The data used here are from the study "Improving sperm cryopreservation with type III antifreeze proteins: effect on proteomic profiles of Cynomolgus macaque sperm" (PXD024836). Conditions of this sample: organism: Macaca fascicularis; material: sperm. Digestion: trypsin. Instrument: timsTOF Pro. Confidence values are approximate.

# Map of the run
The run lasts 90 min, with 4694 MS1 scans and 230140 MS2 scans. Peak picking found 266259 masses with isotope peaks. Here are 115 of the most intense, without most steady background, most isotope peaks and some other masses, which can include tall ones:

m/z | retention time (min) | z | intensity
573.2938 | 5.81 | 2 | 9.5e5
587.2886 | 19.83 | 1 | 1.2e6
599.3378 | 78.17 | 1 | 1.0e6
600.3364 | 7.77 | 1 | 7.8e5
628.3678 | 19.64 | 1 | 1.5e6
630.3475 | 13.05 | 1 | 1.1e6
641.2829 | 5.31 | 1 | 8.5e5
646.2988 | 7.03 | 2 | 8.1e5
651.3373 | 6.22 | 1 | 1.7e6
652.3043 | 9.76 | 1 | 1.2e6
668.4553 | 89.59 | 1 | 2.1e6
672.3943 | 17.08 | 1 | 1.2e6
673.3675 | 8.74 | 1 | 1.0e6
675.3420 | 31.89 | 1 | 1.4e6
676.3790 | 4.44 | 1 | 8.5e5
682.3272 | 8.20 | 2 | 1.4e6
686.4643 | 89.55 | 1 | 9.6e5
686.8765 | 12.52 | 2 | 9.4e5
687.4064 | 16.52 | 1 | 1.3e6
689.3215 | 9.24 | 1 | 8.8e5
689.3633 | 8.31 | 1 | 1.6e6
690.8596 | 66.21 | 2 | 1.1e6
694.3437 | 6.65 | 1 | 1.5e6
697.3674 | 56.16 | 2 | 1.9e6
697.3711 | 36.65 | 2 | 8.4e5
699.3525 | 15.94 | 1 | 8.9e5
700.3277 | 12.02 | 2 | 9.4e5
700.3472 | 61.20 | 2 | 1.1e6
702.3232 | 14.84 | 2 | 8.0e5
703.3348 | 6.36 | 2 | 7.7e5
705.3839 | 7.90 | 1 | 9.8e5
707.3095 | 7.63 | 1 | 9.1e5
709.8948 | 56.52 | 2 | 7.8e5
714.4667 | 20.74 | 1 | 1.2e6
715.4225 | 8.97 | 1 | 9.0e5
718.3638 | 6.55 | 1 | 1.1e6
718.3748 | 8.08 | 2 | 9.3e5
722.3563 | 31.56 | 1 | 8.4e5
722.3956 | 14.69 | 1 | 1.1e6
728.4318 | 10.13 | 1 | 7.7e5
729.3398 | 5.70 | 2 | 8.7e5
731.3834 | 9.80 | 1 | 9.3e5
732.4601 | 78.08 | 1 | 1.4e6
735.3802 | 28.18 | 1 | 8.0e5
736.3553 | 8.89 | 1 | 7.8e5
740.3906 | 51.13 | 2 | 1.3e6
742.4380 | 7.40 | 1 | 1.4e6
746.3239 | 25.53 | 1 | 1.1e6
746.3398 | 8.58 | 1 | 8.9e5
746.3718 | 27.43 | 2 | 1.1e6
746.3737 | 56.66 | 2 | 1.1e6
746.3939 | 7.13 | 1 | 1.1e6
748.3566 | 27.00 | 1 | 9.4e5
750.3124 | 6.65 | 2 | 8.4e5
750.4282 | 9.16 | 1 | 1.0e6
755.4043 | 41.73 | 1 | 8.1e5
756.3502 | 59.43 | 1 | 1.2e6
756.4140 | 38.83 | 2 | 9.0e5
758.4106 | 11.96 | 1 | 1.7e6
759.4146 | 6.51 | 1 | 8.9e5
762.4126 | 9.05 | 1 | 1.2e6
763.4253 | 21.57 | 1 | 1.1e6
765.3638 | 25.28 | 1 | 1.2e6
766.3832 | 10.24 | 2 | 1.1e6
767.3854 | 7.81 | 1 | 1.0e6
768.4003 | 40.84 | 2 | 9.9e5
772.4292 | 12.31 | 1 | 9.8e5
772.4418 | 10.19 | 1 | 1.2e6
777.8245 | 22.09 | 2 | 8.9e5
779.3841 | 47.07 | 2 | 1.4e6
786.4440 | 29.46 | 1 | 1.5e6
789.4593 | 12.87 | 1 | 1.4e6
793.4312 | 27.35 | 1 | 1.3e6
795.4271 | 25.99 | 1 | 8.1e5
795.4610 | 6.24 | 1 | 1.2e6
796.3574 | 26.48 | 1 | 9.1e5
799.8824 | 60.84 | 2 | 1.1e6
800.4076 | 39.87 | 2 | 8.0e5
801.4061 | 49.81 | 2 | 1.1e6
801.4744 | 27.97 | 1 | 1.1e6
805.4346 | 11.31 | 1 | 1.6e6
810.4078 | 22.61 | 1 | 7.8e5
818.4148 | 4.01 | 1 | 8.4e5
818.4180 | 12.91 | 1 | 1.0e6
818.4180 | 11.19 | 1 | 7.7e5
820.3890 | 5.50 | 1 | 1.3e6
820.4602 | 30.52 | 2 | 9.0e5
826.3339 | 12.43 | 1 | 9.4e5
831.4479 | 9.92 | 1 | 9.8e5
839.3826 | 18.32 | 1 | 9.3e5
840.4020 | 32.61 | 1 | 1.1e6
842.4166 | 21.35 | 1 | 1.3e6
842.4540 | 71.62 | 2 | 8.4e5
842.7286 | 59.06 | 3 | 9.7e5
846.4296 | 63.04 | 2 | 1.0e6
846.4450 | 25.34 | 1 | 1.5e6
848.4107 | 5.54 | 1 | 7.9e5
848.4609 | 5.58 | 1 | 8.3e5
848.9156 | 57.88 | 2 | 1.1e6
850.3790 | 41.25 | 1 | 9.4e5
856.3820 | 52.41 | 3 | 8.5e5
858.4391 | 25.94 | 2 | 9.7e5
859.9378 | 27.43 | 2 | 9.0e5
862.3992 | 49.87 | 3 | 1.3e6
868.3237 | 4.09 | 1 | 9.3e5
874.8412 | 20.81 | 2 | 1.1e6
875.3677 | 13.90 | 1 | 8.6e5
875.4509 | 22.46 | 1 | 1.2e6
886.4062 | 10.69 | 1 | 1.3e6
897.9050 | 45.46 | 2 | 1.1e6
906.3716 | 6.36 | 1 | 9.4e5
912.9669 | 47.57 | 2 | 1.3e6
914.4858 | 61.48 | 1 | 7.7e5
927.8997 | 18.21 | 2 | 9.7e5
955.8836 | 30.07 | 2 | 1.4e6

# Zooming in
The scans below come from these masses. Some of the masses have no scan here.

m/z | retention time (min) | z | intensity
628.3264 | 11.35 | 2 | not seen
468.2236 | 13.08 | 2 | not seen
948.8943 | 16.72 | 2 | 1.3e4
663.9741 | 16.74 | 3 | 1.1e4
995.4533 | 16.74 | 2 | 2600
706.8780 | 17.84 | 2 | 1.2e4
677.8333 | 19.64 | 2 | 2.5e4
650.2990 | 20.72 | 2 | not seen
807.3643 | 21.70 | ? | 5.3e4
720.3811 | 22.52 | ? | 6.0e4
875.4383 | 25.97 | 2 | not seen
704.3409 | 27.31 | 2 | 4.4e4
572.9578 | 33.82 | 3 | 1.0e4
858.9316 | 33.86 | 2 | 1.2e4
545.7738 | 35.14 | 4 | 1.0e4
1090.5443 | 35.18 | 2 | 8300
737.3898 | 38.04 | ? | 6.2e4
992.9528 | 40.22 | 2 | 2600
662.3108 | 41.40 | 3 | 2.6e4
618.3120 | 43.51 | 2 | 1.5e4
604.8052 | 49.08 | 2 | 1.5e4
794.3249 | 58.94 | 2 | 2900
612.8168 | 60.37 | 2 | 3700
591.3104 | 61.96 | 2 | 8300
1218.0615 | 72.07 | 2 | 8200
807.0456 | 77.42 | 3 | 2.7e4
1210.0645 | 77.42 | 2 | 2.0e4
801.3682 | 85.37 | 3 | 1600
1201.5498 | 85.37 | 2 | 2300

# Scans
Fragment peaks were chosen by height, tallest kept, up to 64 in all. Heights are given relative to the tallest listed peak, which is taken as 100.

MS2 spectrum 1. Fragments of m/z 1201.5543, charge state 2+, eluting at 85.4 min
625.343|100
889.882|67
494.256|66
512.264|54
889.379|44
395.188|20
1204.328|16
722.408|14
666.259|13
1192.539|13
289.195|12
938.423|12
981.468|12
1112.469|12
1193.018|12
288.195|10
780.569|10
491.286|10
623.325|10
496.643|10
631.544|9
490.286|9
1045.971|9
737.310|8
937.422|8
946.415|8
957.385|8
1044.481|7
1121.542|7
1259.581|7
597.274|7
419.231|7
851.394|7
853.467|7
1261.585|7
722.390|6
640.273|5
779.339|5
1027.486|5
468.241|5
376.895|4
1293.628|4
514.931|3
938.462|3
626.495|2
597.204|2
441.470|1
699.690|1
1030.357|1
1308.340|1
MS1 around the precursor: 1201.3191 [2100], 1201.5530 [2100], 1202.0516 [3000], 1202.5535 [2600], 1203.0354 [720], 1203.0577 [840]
Suggested sequence: [-17.0265]-QTVTVLPGGC[+57.0215]FFASDDSFAMIR [90%]
Assignments:
- y4, 490.286
- y11, 1259.581
- y16++, 889.379
- y19++ +TVL, 1045.971
- b5, 512.264
- b6 +L, 625.343
- b7 +P, 722.408
- y8-NH3, 937.422
- b4-H2O, 395.188
- b5-H2O, 494.256
- prec-H2O++, 1192.539
- prec-NH3++, 1193.018
- y16++ 13C, 889.882

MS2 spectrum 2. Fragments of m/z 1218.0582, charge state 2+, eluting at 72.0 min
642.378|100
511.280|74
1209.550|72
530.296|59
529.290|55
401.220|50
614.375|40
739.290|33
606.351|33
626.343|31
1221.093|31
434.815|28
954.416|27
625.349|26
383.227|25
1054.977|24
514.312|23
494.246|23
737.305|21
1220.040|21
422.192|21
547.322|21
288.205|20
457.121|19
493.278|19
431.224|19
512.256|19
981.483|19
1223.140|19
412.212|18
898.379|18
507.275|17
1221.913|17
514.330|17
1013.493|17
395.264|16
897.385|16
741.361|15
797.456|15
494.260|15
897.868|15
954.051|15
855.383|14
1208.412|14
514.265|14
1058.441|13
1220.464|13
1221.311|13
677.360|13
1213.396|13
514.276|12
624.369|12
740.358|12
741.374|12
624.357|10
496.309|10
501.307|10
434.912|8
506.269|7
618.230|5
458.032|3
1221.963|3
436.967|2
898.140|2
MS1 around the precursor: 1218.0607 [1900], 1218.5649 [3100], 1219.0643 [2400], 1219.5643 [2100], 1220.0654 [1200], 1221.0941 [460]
Suggested sequence: QTVTVLPGGC[+57.0215]FFASDDSFAM[+15.9949]IR [60%]
Assignments:
- y2 +IR, 288.205
- y4 +AM[+15.9949], 506.269
- y6 +SF, 740.358
- y7 +D, 855.383
- y16++, 897.385
- b5, 529.290
- b6 +L, 642.378
- b10, 1013.493
- b4-H2O, 412.212
- b5-H2O, 511.280
- b6-H2O, 624.369
- b6-NH3, 625.349
- prec-NH3++, 1209.550

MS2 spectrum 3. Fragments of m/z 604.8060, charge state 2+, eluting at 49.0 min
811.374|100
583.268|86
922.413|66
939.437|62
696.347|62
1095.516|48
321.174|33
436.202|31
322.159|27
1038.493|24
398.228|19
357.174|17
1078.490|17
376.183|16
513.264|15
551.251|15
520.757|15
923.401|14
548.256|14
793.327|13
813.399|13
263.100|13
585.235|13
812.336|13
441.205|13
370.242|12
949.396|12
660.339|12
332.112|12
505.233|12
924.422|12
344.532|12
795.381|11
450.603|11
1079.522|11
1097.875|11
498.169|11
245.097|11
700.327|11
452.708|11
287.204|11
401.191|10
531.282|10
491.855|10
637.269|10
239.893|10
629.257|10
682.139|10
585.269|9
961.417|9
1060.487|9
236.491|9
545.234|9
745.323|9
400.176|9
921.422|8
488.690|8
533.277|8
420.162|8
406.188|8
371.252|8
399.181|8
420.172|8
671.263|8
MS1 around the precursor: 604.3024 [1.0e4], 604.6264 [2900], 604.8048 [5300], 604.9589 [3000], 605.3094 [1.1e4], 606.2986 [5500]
Suggested sequence: LGVQDLFDSSK [99%]
Assignments:
- y3 +SSK, 321.174
- y4 +D, 436.202
- y5 +F, 583.268
- y6 +L, 696.347
- y7 +D, 811.374
- y7++, 406.188
- y8 +Q, 939.437
- y9 +V, 1038.493
- y10 +G, 1095.516
- y10++, 548.256
- b5, 513.264
- y8-H2O, 921.422
- y8-NH3, 922.413
- y10-NH3, 1078.490
- int(FD), 263.100
- int(QDL), 357.174
- int(DLF), 376.183
- int(GVQD), 400.176

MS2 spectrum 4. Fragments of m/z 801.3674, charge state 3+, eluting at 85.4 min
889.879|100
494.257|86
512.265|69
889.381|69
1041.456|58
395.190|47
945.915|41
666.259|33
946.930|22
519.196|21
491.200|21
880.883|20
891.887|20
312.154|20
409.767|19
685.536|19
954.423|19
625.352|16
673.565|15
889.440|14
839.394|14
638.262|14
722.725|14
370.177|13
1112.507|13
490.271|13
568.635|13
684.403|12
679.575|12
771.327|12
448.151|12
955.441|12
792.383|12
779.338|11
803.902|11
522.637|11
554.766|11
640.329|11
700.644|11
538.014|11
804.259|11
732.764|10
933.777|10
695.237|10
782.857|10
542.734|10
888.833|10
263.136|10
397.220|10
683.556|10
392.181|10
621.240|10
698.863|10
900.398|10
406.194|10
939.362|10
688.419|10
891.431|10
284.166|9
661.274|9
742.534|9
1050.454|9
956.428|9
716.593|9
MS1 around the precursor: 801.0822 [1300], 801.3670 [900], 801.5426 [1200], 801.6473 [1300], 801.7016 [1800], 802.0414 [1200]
Same neutral mass as scan 1, in a different charge state and at about the same time. Shared peaks include that scan's b5, b6 and y16++.
Suggested sequence: [-17.0265]-QTVTVLPGGC[+57.0215]FFASDDSFAMIR [90%]
Assignments:
- y4, 490.271
- y7 +DSF, 839.394
- y8 +D, 954.423
- y9 +S, 1041.456
- y10 +A, 1112.507
- y16++, 889.381
- y17++ +L, 945.915
- b3 +[-17.0265]-QTV, 312.154
- b5 +TV, 512.265
- b6 +L, 625.352
- y16-NH3++, 880.883
- b4-H2O, 395.190
- b5-H2O, 494.257
- a3, 284.166
- int(PGGC[+57.0215]F), 519.196
- int(PGGC[+57.0215]FF), 666.259
- y16++ 13C, 889.879

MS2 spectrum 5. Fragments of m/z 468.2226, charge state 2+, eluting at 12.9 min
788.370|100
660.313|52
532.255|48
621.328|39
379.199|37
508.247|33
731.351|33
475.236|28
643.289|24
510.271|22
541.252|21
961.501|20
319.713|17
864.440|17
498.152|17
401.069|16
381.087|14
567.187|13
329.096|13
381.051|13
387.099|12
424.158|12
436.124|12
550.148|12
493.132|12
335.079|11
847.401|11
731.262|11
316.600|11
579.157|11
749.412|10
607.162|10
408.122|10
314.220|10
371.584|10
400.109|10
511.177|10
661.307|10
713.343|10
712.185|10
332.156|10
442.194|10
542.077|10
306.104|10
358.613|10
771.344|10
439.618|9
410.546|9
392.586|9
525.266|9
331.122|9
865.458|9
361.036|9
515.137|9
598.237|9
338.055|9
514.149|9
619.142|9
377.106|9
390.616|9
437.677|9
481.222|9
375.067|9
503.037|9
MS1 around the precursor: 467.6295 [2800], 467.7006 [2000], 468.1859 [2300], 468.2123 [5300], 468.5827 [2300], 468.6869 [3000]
Suggested sequence: FGAQGWNR [95%]
Assignments:
- y3 +WNR, 475.236
- y4 +G, 532.255
- y5 +Q, 660.313
- y6 +A, 731.351
- y7 +G, 788.370
- y5-NH3, 643.289
- y7-NH3, 771.344

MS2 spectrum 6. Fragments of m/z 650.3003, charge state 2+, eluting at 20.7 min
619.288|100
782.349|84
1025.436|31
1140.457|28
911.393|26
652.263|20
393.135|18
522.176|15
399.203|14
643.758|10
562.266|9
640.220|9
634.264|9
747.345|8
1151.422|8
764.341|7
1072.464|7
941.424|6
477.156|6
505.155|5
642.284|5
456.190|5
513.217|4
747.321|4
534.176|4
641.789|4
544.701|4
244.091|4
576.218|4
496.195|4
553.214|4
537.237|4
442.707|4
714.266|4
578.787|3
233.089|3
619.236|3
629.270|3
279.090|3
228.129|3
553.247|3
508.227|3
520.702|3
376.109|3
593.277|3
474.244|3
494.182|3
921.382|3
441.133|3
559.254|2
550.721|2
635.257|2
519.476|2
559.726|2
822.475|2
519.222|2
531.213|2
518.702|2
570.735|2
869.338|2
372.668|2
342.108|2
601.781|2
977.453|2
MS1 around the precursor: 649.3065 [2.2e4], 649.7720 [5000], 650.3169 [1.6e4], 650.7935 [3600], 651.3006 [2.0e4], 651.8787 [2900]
Suggested sequence: NLMGHLC[+57.0215]GNQR [90%]
Assignments:
- y5, 634.264
- y6 +L, 747.345
- y7++ +H, 442.707
- y8 +G, 941.424
- y9 +M, 1072.464
- y10++ +L, 593.277
- b2 +NL, 228.129
- b5 +MGH, 553.247
- y3-H2O, 399.203
- prec-NH3++, 641.789

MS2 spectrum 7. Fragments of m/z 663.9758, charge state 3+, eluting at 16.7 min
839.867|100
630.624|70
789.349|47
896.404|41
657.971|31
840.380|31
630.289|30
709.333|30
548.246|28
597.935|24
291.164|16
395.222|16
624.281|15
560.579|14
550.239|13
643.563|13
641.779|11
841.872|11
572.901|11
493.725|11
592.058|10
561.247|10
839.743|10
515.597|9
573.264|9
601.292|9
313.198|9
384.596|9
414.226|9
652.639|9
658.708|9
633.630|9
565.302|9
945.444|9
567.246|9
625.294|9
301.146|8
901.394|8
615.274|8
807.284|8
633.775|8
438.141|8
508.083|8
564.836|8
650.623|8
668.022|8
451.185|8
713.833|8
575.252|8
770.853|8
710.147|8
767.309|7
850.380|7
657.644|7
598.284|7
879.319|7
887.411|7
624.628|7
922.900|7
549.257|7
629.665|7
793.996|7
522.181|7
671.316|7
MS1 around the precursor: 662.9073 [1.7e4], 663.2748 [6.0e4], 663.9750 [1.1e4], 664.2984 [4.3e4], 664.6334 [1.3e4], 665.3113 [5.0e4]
Suggested sequence: TPLTC[+57.0215]GC[+57.0215]AQRPSIPC[+57.0215]SGK [90%]
Assignments:
- y3 +SGK, 291.164
- y4 +C[+57.0215], 451.185
- y5 +P, 548.246
- y13++, 709.333
- y14++ +C[+57.0215], 789.349
- y15++ +T, 839.867
- y16++ +L, 896.404
- b5, 573.264
- b6 +G, 630.289
- b15++, 850.380
- y16-H2O++, 887.411
- b4-H2O, 395.222
- b15-NH3++, 841.872
- prec-H2O+++, 657.971

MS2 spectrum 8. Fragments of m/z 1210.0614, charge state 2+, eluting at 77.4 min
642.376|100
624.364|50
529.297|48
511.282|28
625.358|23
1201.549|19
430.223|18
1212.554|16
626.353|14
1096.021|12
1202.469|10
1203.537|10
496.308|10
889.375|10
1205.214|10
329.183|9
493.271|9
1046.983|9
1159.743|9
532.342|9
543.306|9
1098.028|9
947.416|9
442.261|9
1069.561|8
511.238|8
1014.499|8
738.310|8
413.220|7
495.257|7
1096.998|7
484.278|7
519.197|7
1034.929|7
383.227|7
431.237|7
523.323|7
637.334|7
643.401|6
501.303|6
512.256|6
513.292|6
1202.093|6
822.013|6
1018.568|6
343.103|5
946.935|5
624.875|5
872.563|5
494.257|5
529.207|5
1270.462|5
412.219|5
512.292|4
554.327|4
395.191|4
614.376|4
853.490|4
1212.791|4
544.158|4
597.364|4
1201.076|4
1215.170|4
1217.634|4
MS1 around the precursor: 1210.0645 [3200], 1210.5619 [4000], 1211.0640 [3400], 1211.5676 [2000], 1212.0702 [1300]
Compared with scan 4, this peptide measures about 17.03 Da heavier. Recurring here: that scan's y16++. Shifted by that mass: scan 4's b3 to 329.183, b5 to 529.297, b6 to 642.376.
Suggested sequence: QTVTVLPGGC[+57.0215]FFASDDSFAMIR [60%]
Assignments:
- y5, 637.334
- y16++, 889.375
- b3 +QTV, 329.183
- b4 +T, 430.223
- b5 +V, 529.297
- b6 +L, 642.376
- b9 +PGG, 853.490
- b4-H2O, 412.219
- b5-H2O, 511.282
- b6-H2O, 624.364
- b6-NH3, 625.358
- a5, 501.303
- prec-H2O++, 1201.076
- prec-NH3++, 1201.549
- int(PGGC[+57.0215]F), 519.197

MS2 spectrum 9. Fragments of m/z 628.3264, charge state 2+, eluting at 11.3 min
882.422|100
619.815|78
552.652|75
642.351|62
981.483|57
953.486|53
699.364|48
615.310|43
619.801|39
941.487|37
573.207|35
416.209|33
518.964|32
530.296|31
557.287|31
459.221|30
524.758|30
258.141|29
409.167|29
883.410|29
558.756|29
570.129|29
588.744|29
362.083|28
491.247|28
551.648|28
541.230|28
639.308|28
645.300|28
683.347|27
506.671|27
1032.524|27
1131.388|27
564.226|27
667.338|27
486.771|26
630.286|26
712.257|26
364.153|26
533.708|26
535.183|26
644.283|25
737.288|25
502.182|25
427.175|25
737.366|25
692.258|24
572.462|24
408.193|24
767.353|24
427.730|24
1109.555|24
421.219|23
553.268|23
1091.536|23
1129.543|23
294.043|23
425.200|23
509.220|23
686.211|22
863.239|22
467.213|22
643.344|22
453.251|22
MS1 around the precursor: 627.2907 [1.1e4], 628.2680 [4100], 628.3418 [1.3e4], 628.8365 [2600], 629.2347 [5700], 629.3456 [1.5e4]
Suggested sequence: KGEELGPGNVQK [99%]
Assignments:
- y6, 642.351
- y7 +G, 699.364
- y9 +EL, 941.487
- b5, 557.287
- b9, 882.422
- b10 +V, 981.483
- b10++, 491.247
- b11 +Q, 1109.555
- y2-NH3, 258.141
- b4-NH3, 427.175
- b11-H2O, 1091.536
- prec-NH3++, 619.815

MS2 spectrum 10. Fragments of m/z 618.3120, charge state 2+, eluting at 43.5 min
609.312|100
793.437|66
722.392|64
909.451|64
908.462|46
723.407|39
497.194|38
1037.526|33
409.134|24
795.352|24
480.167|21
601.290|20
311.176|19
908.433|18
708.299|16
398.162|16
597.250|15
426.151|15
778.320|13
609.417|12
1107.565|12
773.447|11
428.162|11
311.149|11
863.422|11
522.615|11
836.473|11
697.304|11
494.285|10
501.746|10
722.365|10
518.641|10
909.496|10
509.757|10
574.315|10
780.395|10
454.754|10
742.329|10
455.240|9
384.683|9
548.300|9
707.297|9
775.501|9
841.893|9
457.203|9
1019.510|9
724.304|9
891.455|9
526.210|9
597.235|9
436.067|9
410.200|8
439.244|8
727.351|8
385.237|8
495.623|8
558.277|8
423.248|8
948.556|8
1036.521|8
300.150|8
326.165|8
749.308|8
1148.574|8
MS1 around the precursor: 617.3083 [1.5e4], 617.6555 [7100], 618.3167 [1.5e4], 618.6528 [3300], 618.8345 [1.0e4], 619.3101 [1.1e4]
Suggested sequence: QAQDALDALYK [99%]
Assignments:
- y5, 609.312
- y7 +AL, 793.437
- y8 +D, 908.462
- y9 +Q, 1036.521
- y10 +A, 1107.565
- b7, 742.329
- y9-H2O++, 509.757
- b5-NH3, 497.194
- b8-H2O, 795.352
- b9-H2O, 908.433
- int(DAL), 300.150

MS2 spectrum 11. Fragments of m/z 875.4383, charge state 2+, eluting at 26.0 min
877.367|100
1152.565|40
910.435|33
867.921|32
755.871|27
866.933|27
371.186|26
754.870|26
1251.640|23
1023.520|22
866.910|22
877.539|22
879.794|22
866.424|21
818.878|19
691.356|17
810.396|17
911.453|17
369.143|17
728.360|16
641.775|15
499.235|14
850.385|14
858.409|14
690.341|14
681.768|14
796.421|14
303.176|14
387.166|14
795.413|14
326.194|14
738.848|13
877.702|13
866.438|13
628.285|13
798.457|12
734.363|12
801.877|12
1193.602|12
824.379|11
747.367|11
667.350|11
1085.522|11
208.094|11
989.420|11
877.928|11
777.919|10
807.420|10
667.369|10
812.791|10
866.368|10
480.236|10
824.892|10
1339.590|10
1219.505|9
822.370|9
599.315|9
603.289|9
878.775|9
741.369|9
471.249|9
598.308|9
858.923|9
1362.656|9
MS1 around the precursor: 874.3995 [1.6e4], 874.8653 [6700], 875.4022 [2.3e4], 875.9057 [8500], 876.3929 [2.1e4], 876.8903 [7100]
Suggested sequence: LQEQVELDQNHLQR [99%]
Assignments:
- y2 +QR, 303.176
- y5 +NHL, 667.369
- y6 +Q, 795.413
- y7 +D, 910.435
- y8 +L, 1023.520
- y9 +E, 1152.565
- y10 +V, 1251.640
- y11++ +Q, 690.341
- y12++ +E, 754.870
- b3 +LQE, 371.186
- b4 +Q, 499.235
- b5 +V, 598.308
- y11-NH3, 1362.656
- y13-NH3++, 810.396
- a4, 471.249
- prec-H2O++, 866.438
- prec-NH3++, 866.933
- y6 13C, 796.421

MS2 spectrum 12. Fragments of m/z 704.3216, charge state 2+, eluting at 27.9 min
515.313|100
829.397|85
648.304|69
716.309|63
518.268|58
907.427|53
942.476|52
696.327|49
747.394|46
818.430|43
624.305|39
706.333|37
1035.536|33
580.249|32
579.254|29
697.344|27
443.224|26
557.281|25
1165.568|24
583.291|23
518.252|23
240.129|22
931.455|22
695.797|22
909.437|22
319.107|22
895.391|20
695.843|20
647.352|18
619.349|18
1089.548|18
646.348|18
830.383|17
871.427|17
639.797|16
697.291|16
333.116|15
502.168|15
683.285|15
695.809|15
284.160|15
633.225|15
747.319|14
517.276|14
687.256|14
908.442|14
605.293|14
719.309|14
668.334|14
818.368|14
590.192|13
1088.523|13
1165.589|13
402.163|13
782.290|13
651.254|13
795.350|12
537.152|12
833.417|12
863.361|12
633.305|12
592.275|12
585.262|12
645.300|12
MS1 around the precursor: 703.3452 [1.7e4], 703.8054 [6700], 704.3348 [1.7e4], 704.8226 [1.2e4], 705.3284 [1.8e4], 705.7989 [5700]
Suggested sequence: TGC[+57.0215]FLLC[+57.0215]NTGHK [75%]
Assignments:
- y6, 716.309
- y7 +L, 829.397
- y8 +L, 942.476
- y9 +F, 1089.548
- b3 +TGC[+57.0215], 319.107
- b5 +FL, 579.254
- y11-NH3++, 645.300
- prec-NH3++, 695.809

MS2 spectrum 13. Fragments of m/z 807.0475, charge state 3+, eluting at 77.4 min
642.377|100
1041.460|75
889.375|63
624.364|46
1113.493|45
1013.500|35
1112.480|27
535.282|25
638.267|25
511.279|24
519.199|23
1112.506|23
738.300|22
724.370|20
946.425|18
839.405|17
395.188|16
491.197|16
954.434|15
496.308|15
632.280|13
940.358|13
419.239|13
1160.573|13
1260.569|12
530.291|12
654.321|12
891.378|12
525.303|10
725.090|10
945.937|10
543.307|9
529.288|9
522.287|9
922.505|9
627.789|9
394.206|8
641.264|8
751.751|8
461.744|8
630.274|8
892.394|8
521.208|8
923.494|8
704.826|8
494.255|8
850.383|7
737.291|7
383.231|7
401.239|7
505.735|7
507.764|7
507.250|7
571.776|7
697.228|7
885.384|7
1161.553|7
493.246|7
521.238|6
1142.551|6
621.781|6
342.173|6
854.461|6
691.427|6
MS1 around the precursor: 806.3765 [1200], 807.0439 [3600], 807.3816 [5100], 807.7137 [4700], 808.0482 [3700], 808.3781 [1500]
Relative to scan 1, the neutral mass is about 17.03 Da heavier. Shared peaks include that scan's y16++. Shifted by that mass: that scan's b5 to 529.288, b6 to 642.377.
Suggested sequence: QTVTVLPGGC[+57.0215]FFASDDSFAMIR [90%]
Assignments:
- y3 +MIR, 419.239
- y6 +SFA, 724.370
- y7 +D, 839.405
- y8 +D, 954.434
- y9 +S, 1041.460
- y9++, 521.238
- y10 +A, 1112.506
- y11++ +F, 630.274
- y16++, 889.375
- y17++ +L, 945.937
- b5, 529.288
- b6 +L, 642.377
- b10, 1013.500
- b11 +F, 1160.573
- y11-NH3++, 621.781
- b5-H2O, 511.279
- b6-H2O, 624.364
- b11-H2O, 1142.551
- int(TVTV), 401.239
- int(PGGC[+57.0215]F), 519.199

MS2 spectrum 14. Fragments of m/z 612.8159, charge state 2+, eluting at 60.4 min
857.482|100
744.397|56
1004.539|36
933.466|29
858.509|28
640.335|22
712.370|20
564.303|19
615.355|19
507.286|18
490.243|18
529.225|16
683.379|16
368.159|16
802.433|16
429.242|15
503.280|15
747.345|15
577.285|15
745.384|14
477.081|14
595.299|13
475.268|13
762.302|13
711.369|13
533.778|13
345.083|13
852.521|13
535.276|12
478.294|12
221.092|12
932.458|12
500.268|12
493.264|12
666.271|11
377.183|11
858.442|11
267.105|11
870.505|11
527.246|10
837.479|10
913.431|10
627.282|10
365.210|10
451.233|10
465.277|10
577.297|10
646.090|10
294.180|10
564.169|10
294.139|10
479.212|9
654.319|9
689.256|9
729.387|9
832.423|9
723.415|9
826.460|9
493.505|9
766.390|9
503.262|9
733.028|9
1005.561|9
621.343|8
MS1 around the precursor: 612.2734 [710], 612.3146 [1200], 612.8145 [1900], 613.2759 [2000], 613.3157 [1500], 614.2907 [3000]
Suggested sequence: GYFLEHLAFK [99%]
Assignments:
- y2 +FK, 294.180
- y3 +A, 365.210
- y4 +L, 478.294
- y5 +H, 615.355
- y6 +E, 744.397
- y7 +L, 857.482
- y7++, 429.242
- y8 +F, 1004.539
- b2 +GY, 221.092
- b3 +F, 368.159
- b6 +LEH, 747.345
- b8-H2O, 913.431

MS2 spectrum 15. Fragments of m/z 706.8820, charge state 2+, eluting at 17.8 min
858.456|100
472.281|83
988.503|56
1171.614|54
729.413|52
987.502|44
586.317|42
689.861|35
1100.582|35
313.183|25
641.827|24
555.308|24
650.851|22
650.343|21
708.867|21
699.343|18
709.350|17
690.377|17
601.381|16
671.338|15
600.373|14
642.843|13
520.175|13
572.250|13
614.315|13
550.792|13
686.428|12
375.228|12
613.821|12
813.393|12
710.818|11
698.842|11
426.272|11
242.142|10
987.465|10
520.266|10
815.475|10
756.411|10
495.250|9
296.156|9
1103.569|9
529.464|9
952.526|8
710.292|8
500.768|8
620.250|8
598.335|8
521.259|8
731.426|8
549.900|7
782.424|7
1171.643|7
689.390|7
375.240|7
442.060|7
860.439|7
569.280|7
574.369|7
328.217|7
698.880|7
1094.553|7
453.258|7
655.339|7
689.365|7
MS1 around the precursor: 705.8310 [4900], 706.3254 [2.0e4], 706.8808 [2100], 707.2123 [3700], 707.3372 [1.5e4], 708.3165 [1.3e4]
Suggested sequence: LQALEEEKPSLR [99%]
Assignments:
- y3 +SLR, 375.240
- y4 +P, 472.281
- y5 +K, 600.373
- y6 +E, 729.413
- y7 +E, 858.456
- y8 +E, 987.502
- y9 +L, 1100.582
- y9++, 550.792
- y10 +A, 1171.643
- y10++, 586.317
- y11++ +Q, 650.343
- b3 +LQA, 313.183
- b4 +L, 426.272
- b5 +E, 555.308
- b7 +EE, 813.393
- y11-NH3++, 641.827
- b3-NH3, 296.156
- y11++ 13C, 650.851

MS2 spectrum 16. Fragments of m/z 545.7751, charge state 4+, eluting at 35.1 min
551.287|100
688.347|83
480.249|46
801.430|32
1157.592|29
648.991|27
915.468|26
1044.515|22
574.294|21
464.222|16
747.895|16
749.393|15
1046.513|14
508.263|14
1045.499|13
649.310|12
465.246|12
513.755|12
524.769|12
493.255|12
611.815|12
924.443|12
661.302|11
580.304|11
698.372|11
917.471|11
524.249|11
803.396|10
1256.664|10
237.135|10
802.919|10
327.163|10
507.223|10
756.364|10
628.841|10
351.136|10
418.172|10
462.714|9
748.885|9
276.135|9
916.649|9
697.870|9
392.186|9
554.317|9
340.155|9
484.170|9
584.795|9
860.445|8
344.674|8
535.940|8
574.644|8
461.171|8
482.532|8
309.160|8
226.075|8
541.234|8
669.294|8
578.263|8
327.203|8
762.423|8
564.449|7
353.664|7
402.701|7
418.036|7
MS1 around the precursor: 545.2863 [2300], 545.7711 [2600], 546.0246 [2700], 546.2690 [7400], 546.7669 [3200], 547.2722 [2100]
Suggested sequence: AFQNPQTHVIENLHAAAYR [99%]
Assignments:
- y4, 480.249
- y5 +A, 551.287
- y6 +H, 688.347
- y6++, 344.674
- y7 +L, 801.430
- y8 +N, 915.468
- y9 +E, 1044.515
- y10 +I, 1157.592
- y11 +V, 1256.664
- y11++, 628.841
- y12+++ +H, 465.246
- y13++ +T, 747.895
- y15++ +PQ, 860.445
- y16++ +N, 917.471
- b8, 924.443
- b8++, 462.714
- y3-NH3, 392.186
- y9-H2O++, 513.755
- y14-H2O++, 802.919
- y14-NH3++, 803.396
- y18-NH3++, 1046.513
- b5-NH3, 541.234
- b6-NH3, 669.294
- int(PQT), 327.163
- int(PQTH), 464.222

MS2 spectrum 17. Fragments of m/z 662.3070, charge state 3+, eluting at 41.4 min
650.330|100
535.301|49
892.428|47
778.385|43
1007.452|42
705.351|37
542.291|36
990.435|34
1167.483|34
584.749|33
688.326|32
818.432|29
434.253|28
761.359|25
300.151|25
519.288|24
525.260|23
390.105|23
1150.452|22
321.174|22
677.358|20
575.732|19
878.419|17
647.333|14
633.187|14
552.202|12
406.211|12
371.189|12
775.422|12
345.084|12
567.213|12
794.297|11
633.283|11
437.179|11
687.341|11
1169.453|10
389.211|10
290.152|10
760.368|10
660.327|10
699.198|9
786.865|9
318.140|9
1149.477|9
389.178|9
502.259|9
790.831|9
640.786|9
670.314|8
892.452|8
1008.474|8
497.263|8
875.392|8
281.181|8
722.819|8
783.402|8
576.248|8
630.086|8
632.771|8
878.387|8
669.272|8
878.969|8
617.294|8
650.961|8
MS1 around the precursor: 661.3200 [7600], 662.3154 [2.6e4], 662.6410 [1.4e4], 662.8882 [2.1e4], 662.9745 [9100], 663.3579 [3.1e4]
Suggested sequence: ADLAK[+43.0058]YIC[+57.0215]DNQDTISSK [90%]
Assignments:
- y3 +SSK, 321.174
- y4 +I, 434.253
- y5 +T, 535.301
- y6 +D, 650.330
- y7 +Q, 778.385
- y8 +N, 892.428
- y9 +D, 1007.452
- y10 +C[+57.0215], 1167.483
- y11++ +I, 640.786
- b3 +ADL, 300.151
- b4 +A, 371.189
- b5 +K[+43.0058], 542.291
- b6 +Y, 705.351
- b7 +I, 818.432
- y7-H2O, 760.368
- y7-NH3, 761.359
- y9-NH3, 990.435
- y10-H2O, 1149.477
- y10-NH3, 1150.452
- y10-NH3++, 575.732
- b5-NH3, 525.260
- b6-H2O, 687.341
- b6-NH3, 688.326
- a6, 677.358
- int(C[+57.0215]DN), 390.105
- int(YIC[+57.0215]), 437.179
- int(LAK[+43.0058]Y), 519.288

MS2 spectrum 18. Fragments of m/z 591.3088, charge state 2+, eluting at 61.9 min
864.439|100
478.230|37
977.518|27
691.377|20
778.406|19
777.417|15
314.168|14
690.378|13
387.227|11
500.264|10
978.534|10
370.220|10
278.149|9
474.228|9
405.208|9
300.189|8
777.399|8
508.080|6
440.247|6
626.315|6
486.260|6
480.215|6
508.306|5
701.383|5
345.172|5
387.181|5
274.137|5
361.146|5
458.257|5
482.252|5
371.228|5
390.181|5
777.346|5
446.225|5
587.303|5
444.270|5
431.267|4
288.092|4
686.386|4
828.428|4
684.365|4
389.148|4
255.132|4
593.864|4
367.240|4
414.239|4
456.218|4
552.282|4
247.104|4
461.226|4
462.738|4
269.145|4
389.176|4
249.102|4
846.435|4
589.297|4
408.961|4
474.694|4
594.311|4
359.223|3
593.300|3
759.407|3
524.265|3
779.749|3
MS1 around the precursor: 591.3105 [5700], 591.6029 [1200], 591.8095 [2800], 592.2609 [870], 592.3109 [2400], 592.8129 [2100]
Suggested sequence: GFLSSVIAEMK [99%]
Assignments:
- y2 +MK, 278.149
- y4 +AE, 478.230
- y6 +VI, 690.378
- y7 +S, 777.417
- y8 +S, 864.439
- y9 +L, 977.518
- b4, 405.208
- y3-H2O, 389.176
- y7-H2O, 759.407
- y8-H2O, 846.435
- b5-H2O, 474.228
- b7-H2O, 686.386
- int(SSV), 274.137
- int(SVI), 300.189
- int(IAE), 314.168

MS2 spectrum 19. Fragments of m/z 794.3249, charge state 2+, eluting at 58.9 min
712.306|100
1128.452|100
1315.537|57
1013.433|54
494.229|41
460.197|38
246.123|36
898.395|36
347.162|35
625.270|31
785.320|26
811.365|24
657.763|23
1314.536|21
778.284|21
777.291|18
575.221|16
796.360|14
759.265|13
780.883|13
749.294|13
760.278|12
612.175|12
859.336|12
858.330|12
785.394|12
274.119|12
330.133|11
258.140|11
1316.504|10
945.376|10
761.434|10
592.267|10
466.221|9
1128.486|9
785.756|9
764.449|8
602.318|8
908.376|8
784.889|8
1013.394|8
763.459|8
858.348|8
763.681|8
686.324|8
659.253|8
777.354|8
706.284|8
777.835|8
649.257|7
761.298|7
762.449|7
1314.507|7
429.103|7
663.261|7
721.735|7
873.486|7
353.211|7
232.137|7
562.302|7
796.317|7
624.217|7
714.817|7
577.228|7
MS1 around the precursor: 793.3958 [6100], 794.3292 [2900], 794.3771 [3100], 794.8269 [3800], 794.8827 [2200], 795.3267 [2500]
Suggested sequence: C[+57.0215]LWDDSVSMFGDR [99%]
Assignments:
- y3 +GDR, 347.162
- y4 +F, 494.229
- y5 +M, 625.270
- y6 +S, 712.306
- y7 +V, 811.365
- y8 +S, 898.395
- y9 +D, 1013.433
- y10 +D, 1128.452
- y11 +W, 1314.536
- y11++, 657.763
- b2 +C[+57.0215]L, 274.119
- b3 +W, 460.197
- b4 +D, 575.221
- b6 +DS, 777.291
- y3-NH3, 330.133
- y11-NH3++, 649.257
- b6-H2O, 759.265
- b7-H2O, 858.348
- b8-H2O, 945.376
- a2, 246.123
- prec-H2O++, 785.320

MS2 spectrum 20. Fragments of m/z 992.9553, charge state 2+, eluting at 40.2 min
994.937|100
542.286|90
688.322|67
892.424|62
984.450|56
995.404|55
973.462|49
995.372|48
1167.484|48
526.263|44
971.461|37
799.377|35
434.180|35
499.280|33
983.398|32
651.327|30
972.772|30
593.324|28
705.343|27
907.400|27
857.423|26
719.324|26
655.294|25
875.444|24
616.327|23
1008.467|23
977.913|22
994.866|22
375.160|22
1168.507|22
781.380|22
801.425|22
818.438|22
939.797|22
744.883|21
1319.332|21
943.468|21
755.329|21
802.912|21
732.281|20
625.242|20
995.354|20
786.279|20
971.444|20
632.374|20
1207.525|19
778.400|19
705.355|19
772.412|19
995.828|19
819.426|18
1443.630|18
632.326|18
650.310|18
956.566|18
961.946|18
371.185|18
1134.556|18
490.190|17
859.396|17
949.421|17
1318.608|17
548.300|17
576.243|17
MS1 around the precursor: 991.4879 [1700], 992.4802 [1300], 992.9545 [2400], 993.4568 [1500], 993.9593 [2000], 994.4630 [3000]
Suggested sequence: ADLAK[+43.0058]YIC[+57.0215]DNQDTISSK [35%]
Assignments:
- y7, 778.400
- y8 +N, 892.424
- y10 +C[+57.0215]D, 1167.484
- y12 +YI, 1443.630
- b4, 371.185
- b5 +K[+43.0058], 542.286
- b6 +Y, 705.355
- b7 +I, 818.438
- b10 +C[+57.0215]DN, 1207.525
- y6-H2O, 632.326
- y13-NH3++, 799.377
- b6-NH3, 688.322
- b7-NH3, 801.425
- prec-NH3++, 984.450

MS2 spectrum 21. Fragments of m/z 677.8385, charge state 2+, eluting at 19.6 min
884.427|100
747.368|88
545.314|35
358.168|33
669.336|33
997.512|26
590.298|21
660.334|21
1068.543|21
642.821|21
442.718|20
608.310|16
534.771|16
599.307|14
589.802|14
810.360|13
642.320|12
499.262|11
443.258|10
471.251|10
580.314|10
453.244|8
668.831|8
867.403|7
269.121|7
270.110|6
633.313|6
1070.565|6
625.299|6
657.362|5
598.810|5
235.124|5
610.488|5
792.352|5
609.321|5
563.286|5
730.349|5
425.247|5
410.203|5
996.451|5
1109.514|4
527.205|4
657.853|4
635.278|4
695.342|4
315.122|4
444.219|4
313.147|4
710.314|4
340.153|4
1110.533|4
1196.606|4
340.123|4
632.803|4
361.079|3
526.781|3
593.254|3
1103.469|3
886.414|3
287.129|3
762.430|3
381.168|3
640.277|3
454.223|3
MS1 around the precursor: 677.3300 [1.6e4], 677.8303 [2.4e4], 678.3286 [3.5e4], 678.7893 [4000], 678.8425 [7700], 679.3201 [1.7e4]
Suggested sequence: ASQALHSDWLAR [99%]
Assignments:
- y4, 545.314
- y5 +D, 660.334
- y6 +S, 747.368
- y7 +H, 884.427
- y7++, 442.718
- y8 +L, 997.512
- y8++, 499.262
- y9 +A, 1068.543
- y9++, 534.771
- y10 +Q, 1196.606
- y10++, 598.810
- y11++ +S, 642.320
- b3 +ASQ, 287.129
- b4 +A, 358.168
- b5 +L, 471.251
- b6 +H, 608.310
- b7 +S, 695.342
- b8 +D, 810.360
- b9 +W, 996.451
- b10 +L, 1109.514
- y6-NH3, 730.349
- y7-NH3, 867.403
- y10-H2O++, 589.802
- y11-H2O++, 633.313
- b3-H2O, 269.121
- b3-NH3, 270.110
- b4-H2O, 340.153
- b5-H2O, 453.244
- b5-NH3, 454.223
- b6-H2O, 590.298
- b8-H2O, 792.352
- a5, 443.258
- a6, 580.314
- prec-H2O++, 668.831
- prec-NH3++, 669.336
- int(HSD), 340.123

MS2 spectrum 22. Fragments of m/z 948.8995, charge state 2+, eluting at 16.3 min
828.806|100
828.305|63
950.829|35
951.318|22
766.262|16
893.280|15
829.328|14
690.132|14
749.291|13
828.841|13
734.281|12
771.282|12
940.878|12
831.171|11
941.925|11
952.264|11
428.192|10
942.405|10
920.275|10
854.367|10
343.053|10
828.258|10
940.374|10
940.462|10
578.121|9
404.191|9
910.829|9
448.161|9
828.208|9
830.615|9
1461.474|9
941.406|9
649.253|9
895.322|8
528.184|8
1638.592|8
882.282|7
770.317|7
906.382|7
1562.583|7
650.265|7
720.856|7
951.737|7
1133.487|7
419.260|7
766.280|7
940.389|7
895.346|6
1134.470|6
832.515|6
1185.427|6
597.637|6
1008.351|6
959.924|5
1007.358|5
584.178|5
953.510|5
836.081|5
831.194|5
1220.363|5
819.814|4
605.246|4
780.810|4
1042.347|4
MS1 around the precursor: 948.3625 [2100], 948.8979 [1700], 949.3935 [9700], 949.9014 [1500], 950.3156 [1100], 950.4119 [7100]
Suggested sequence: no confident match

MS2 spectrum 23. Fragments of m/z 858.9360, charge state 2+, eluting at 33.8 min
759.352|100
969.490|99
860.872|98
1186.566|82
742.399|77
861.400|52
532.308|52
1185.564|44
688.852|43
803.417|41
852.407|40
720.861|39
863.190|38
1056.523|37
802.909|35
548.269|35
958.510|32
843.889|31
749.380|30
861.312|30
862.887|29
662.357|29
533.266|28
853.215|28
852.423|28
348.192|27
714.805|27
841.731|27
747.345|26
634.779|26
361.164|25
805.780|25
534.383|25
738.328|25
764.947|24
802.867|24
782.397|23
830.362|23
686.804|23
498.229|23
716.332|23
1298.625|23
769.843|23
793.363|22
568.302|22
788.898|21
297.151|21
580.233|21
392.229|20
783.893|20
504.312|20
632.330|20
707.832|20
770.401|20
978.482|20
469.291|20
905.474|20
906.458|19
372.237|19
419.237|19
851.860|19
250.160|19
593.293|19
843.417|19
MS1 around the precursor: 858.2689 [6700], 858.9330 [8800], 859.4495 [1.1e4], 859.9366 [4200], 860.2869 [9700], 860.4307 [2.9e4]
Suggested sequence: YLAALESPIPEDKDR [99%]
Assignments:
- y4, 533.266
- y6 +PE, 759.352
- y8 +PI, 969.490
- y9 +S, 1056.523
- y10 +E, 1185.564
- y10++, 593.293
- y11 +L, 1298.625
- y13++ +AA, 720.861
- b3 +YLA, 348.192
- b5 +AL, 532.308
- b9, 958.510
- a5, 504.312

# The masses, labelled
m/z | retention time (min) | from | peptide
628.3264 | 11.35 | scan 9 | KGEELGPGNVQK
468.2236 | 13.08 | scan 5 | FGAQGWNR
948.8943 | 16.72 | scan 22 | no label
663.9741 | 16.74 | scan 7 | TPLTC[+57.0215]GC[+57.0215]AQRPSIPC[+57.0215]SGK
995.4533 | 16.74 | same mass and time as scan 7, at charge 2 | TPLTC[+57.0215]GC[+57.0215]AQRPSIPC[+57.0215]SGK
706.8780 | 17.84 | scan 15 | LQALEEEKPSLR
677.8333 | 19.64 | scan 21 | ASQALHSDWLAR
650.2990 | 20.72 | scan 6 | NLMGHLC[+57.0215]GNQR
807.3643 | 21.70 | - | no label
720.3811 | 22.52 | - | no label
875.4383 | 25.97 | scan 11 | LQEQVELDQNHLQR
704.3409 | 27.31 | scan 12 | TGC[+57.0215]FLLC[+57.0215]NTGHK (uncertain)
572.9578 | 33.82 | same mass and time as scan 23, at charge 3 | YLAALESPIPEDKDR
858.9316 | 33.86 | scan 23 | YLAALESPIPEDKDR
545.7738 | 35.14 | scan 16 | AFQNPQTHVIENLHAAAYR
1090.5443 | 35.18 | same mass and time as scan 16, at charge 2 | AFQNPQTHVIENLHAAAYR
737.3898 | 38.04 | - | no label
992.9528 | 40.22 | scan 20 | ADLAK[+43.0058]YIC[+57.0215]DNQDTISSK (only a guess)
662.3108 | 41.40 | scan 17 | ADLAK[+43.0058]YIC[+57.0215]DNQDTISSK
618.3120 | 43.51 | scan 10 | QAQDALDALYK
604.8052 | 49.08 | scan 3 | LGVQDLFDSSK
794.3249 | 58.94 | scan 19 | C[+57.0215]LWDDSVSMFGDR
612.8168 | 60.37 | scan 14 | GYFLEHLAFK
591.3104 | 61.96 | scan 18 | GFLSSVIAEMK
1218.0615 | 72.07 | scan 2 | QTVTVLPGGC[+57.0215]FFASDDSFAM[+15.9949]IR (uncertain)
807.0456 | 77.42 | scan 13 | QTVTVLPGGC[+57.0215]FFASDDSFAMIR
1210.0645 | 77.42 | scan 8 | QTVTVLPGGC[+57.0215]FFASDDSFAMIR (uncertain)
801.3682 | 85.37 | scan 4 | [-17.0265]-QTVTVLPGGC[+57.0215]FFASDDSFAMIR
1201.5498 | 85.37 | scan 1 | [-17.0265]-QTVTVLPGGC[+57.0215]FFASDDSFAMIR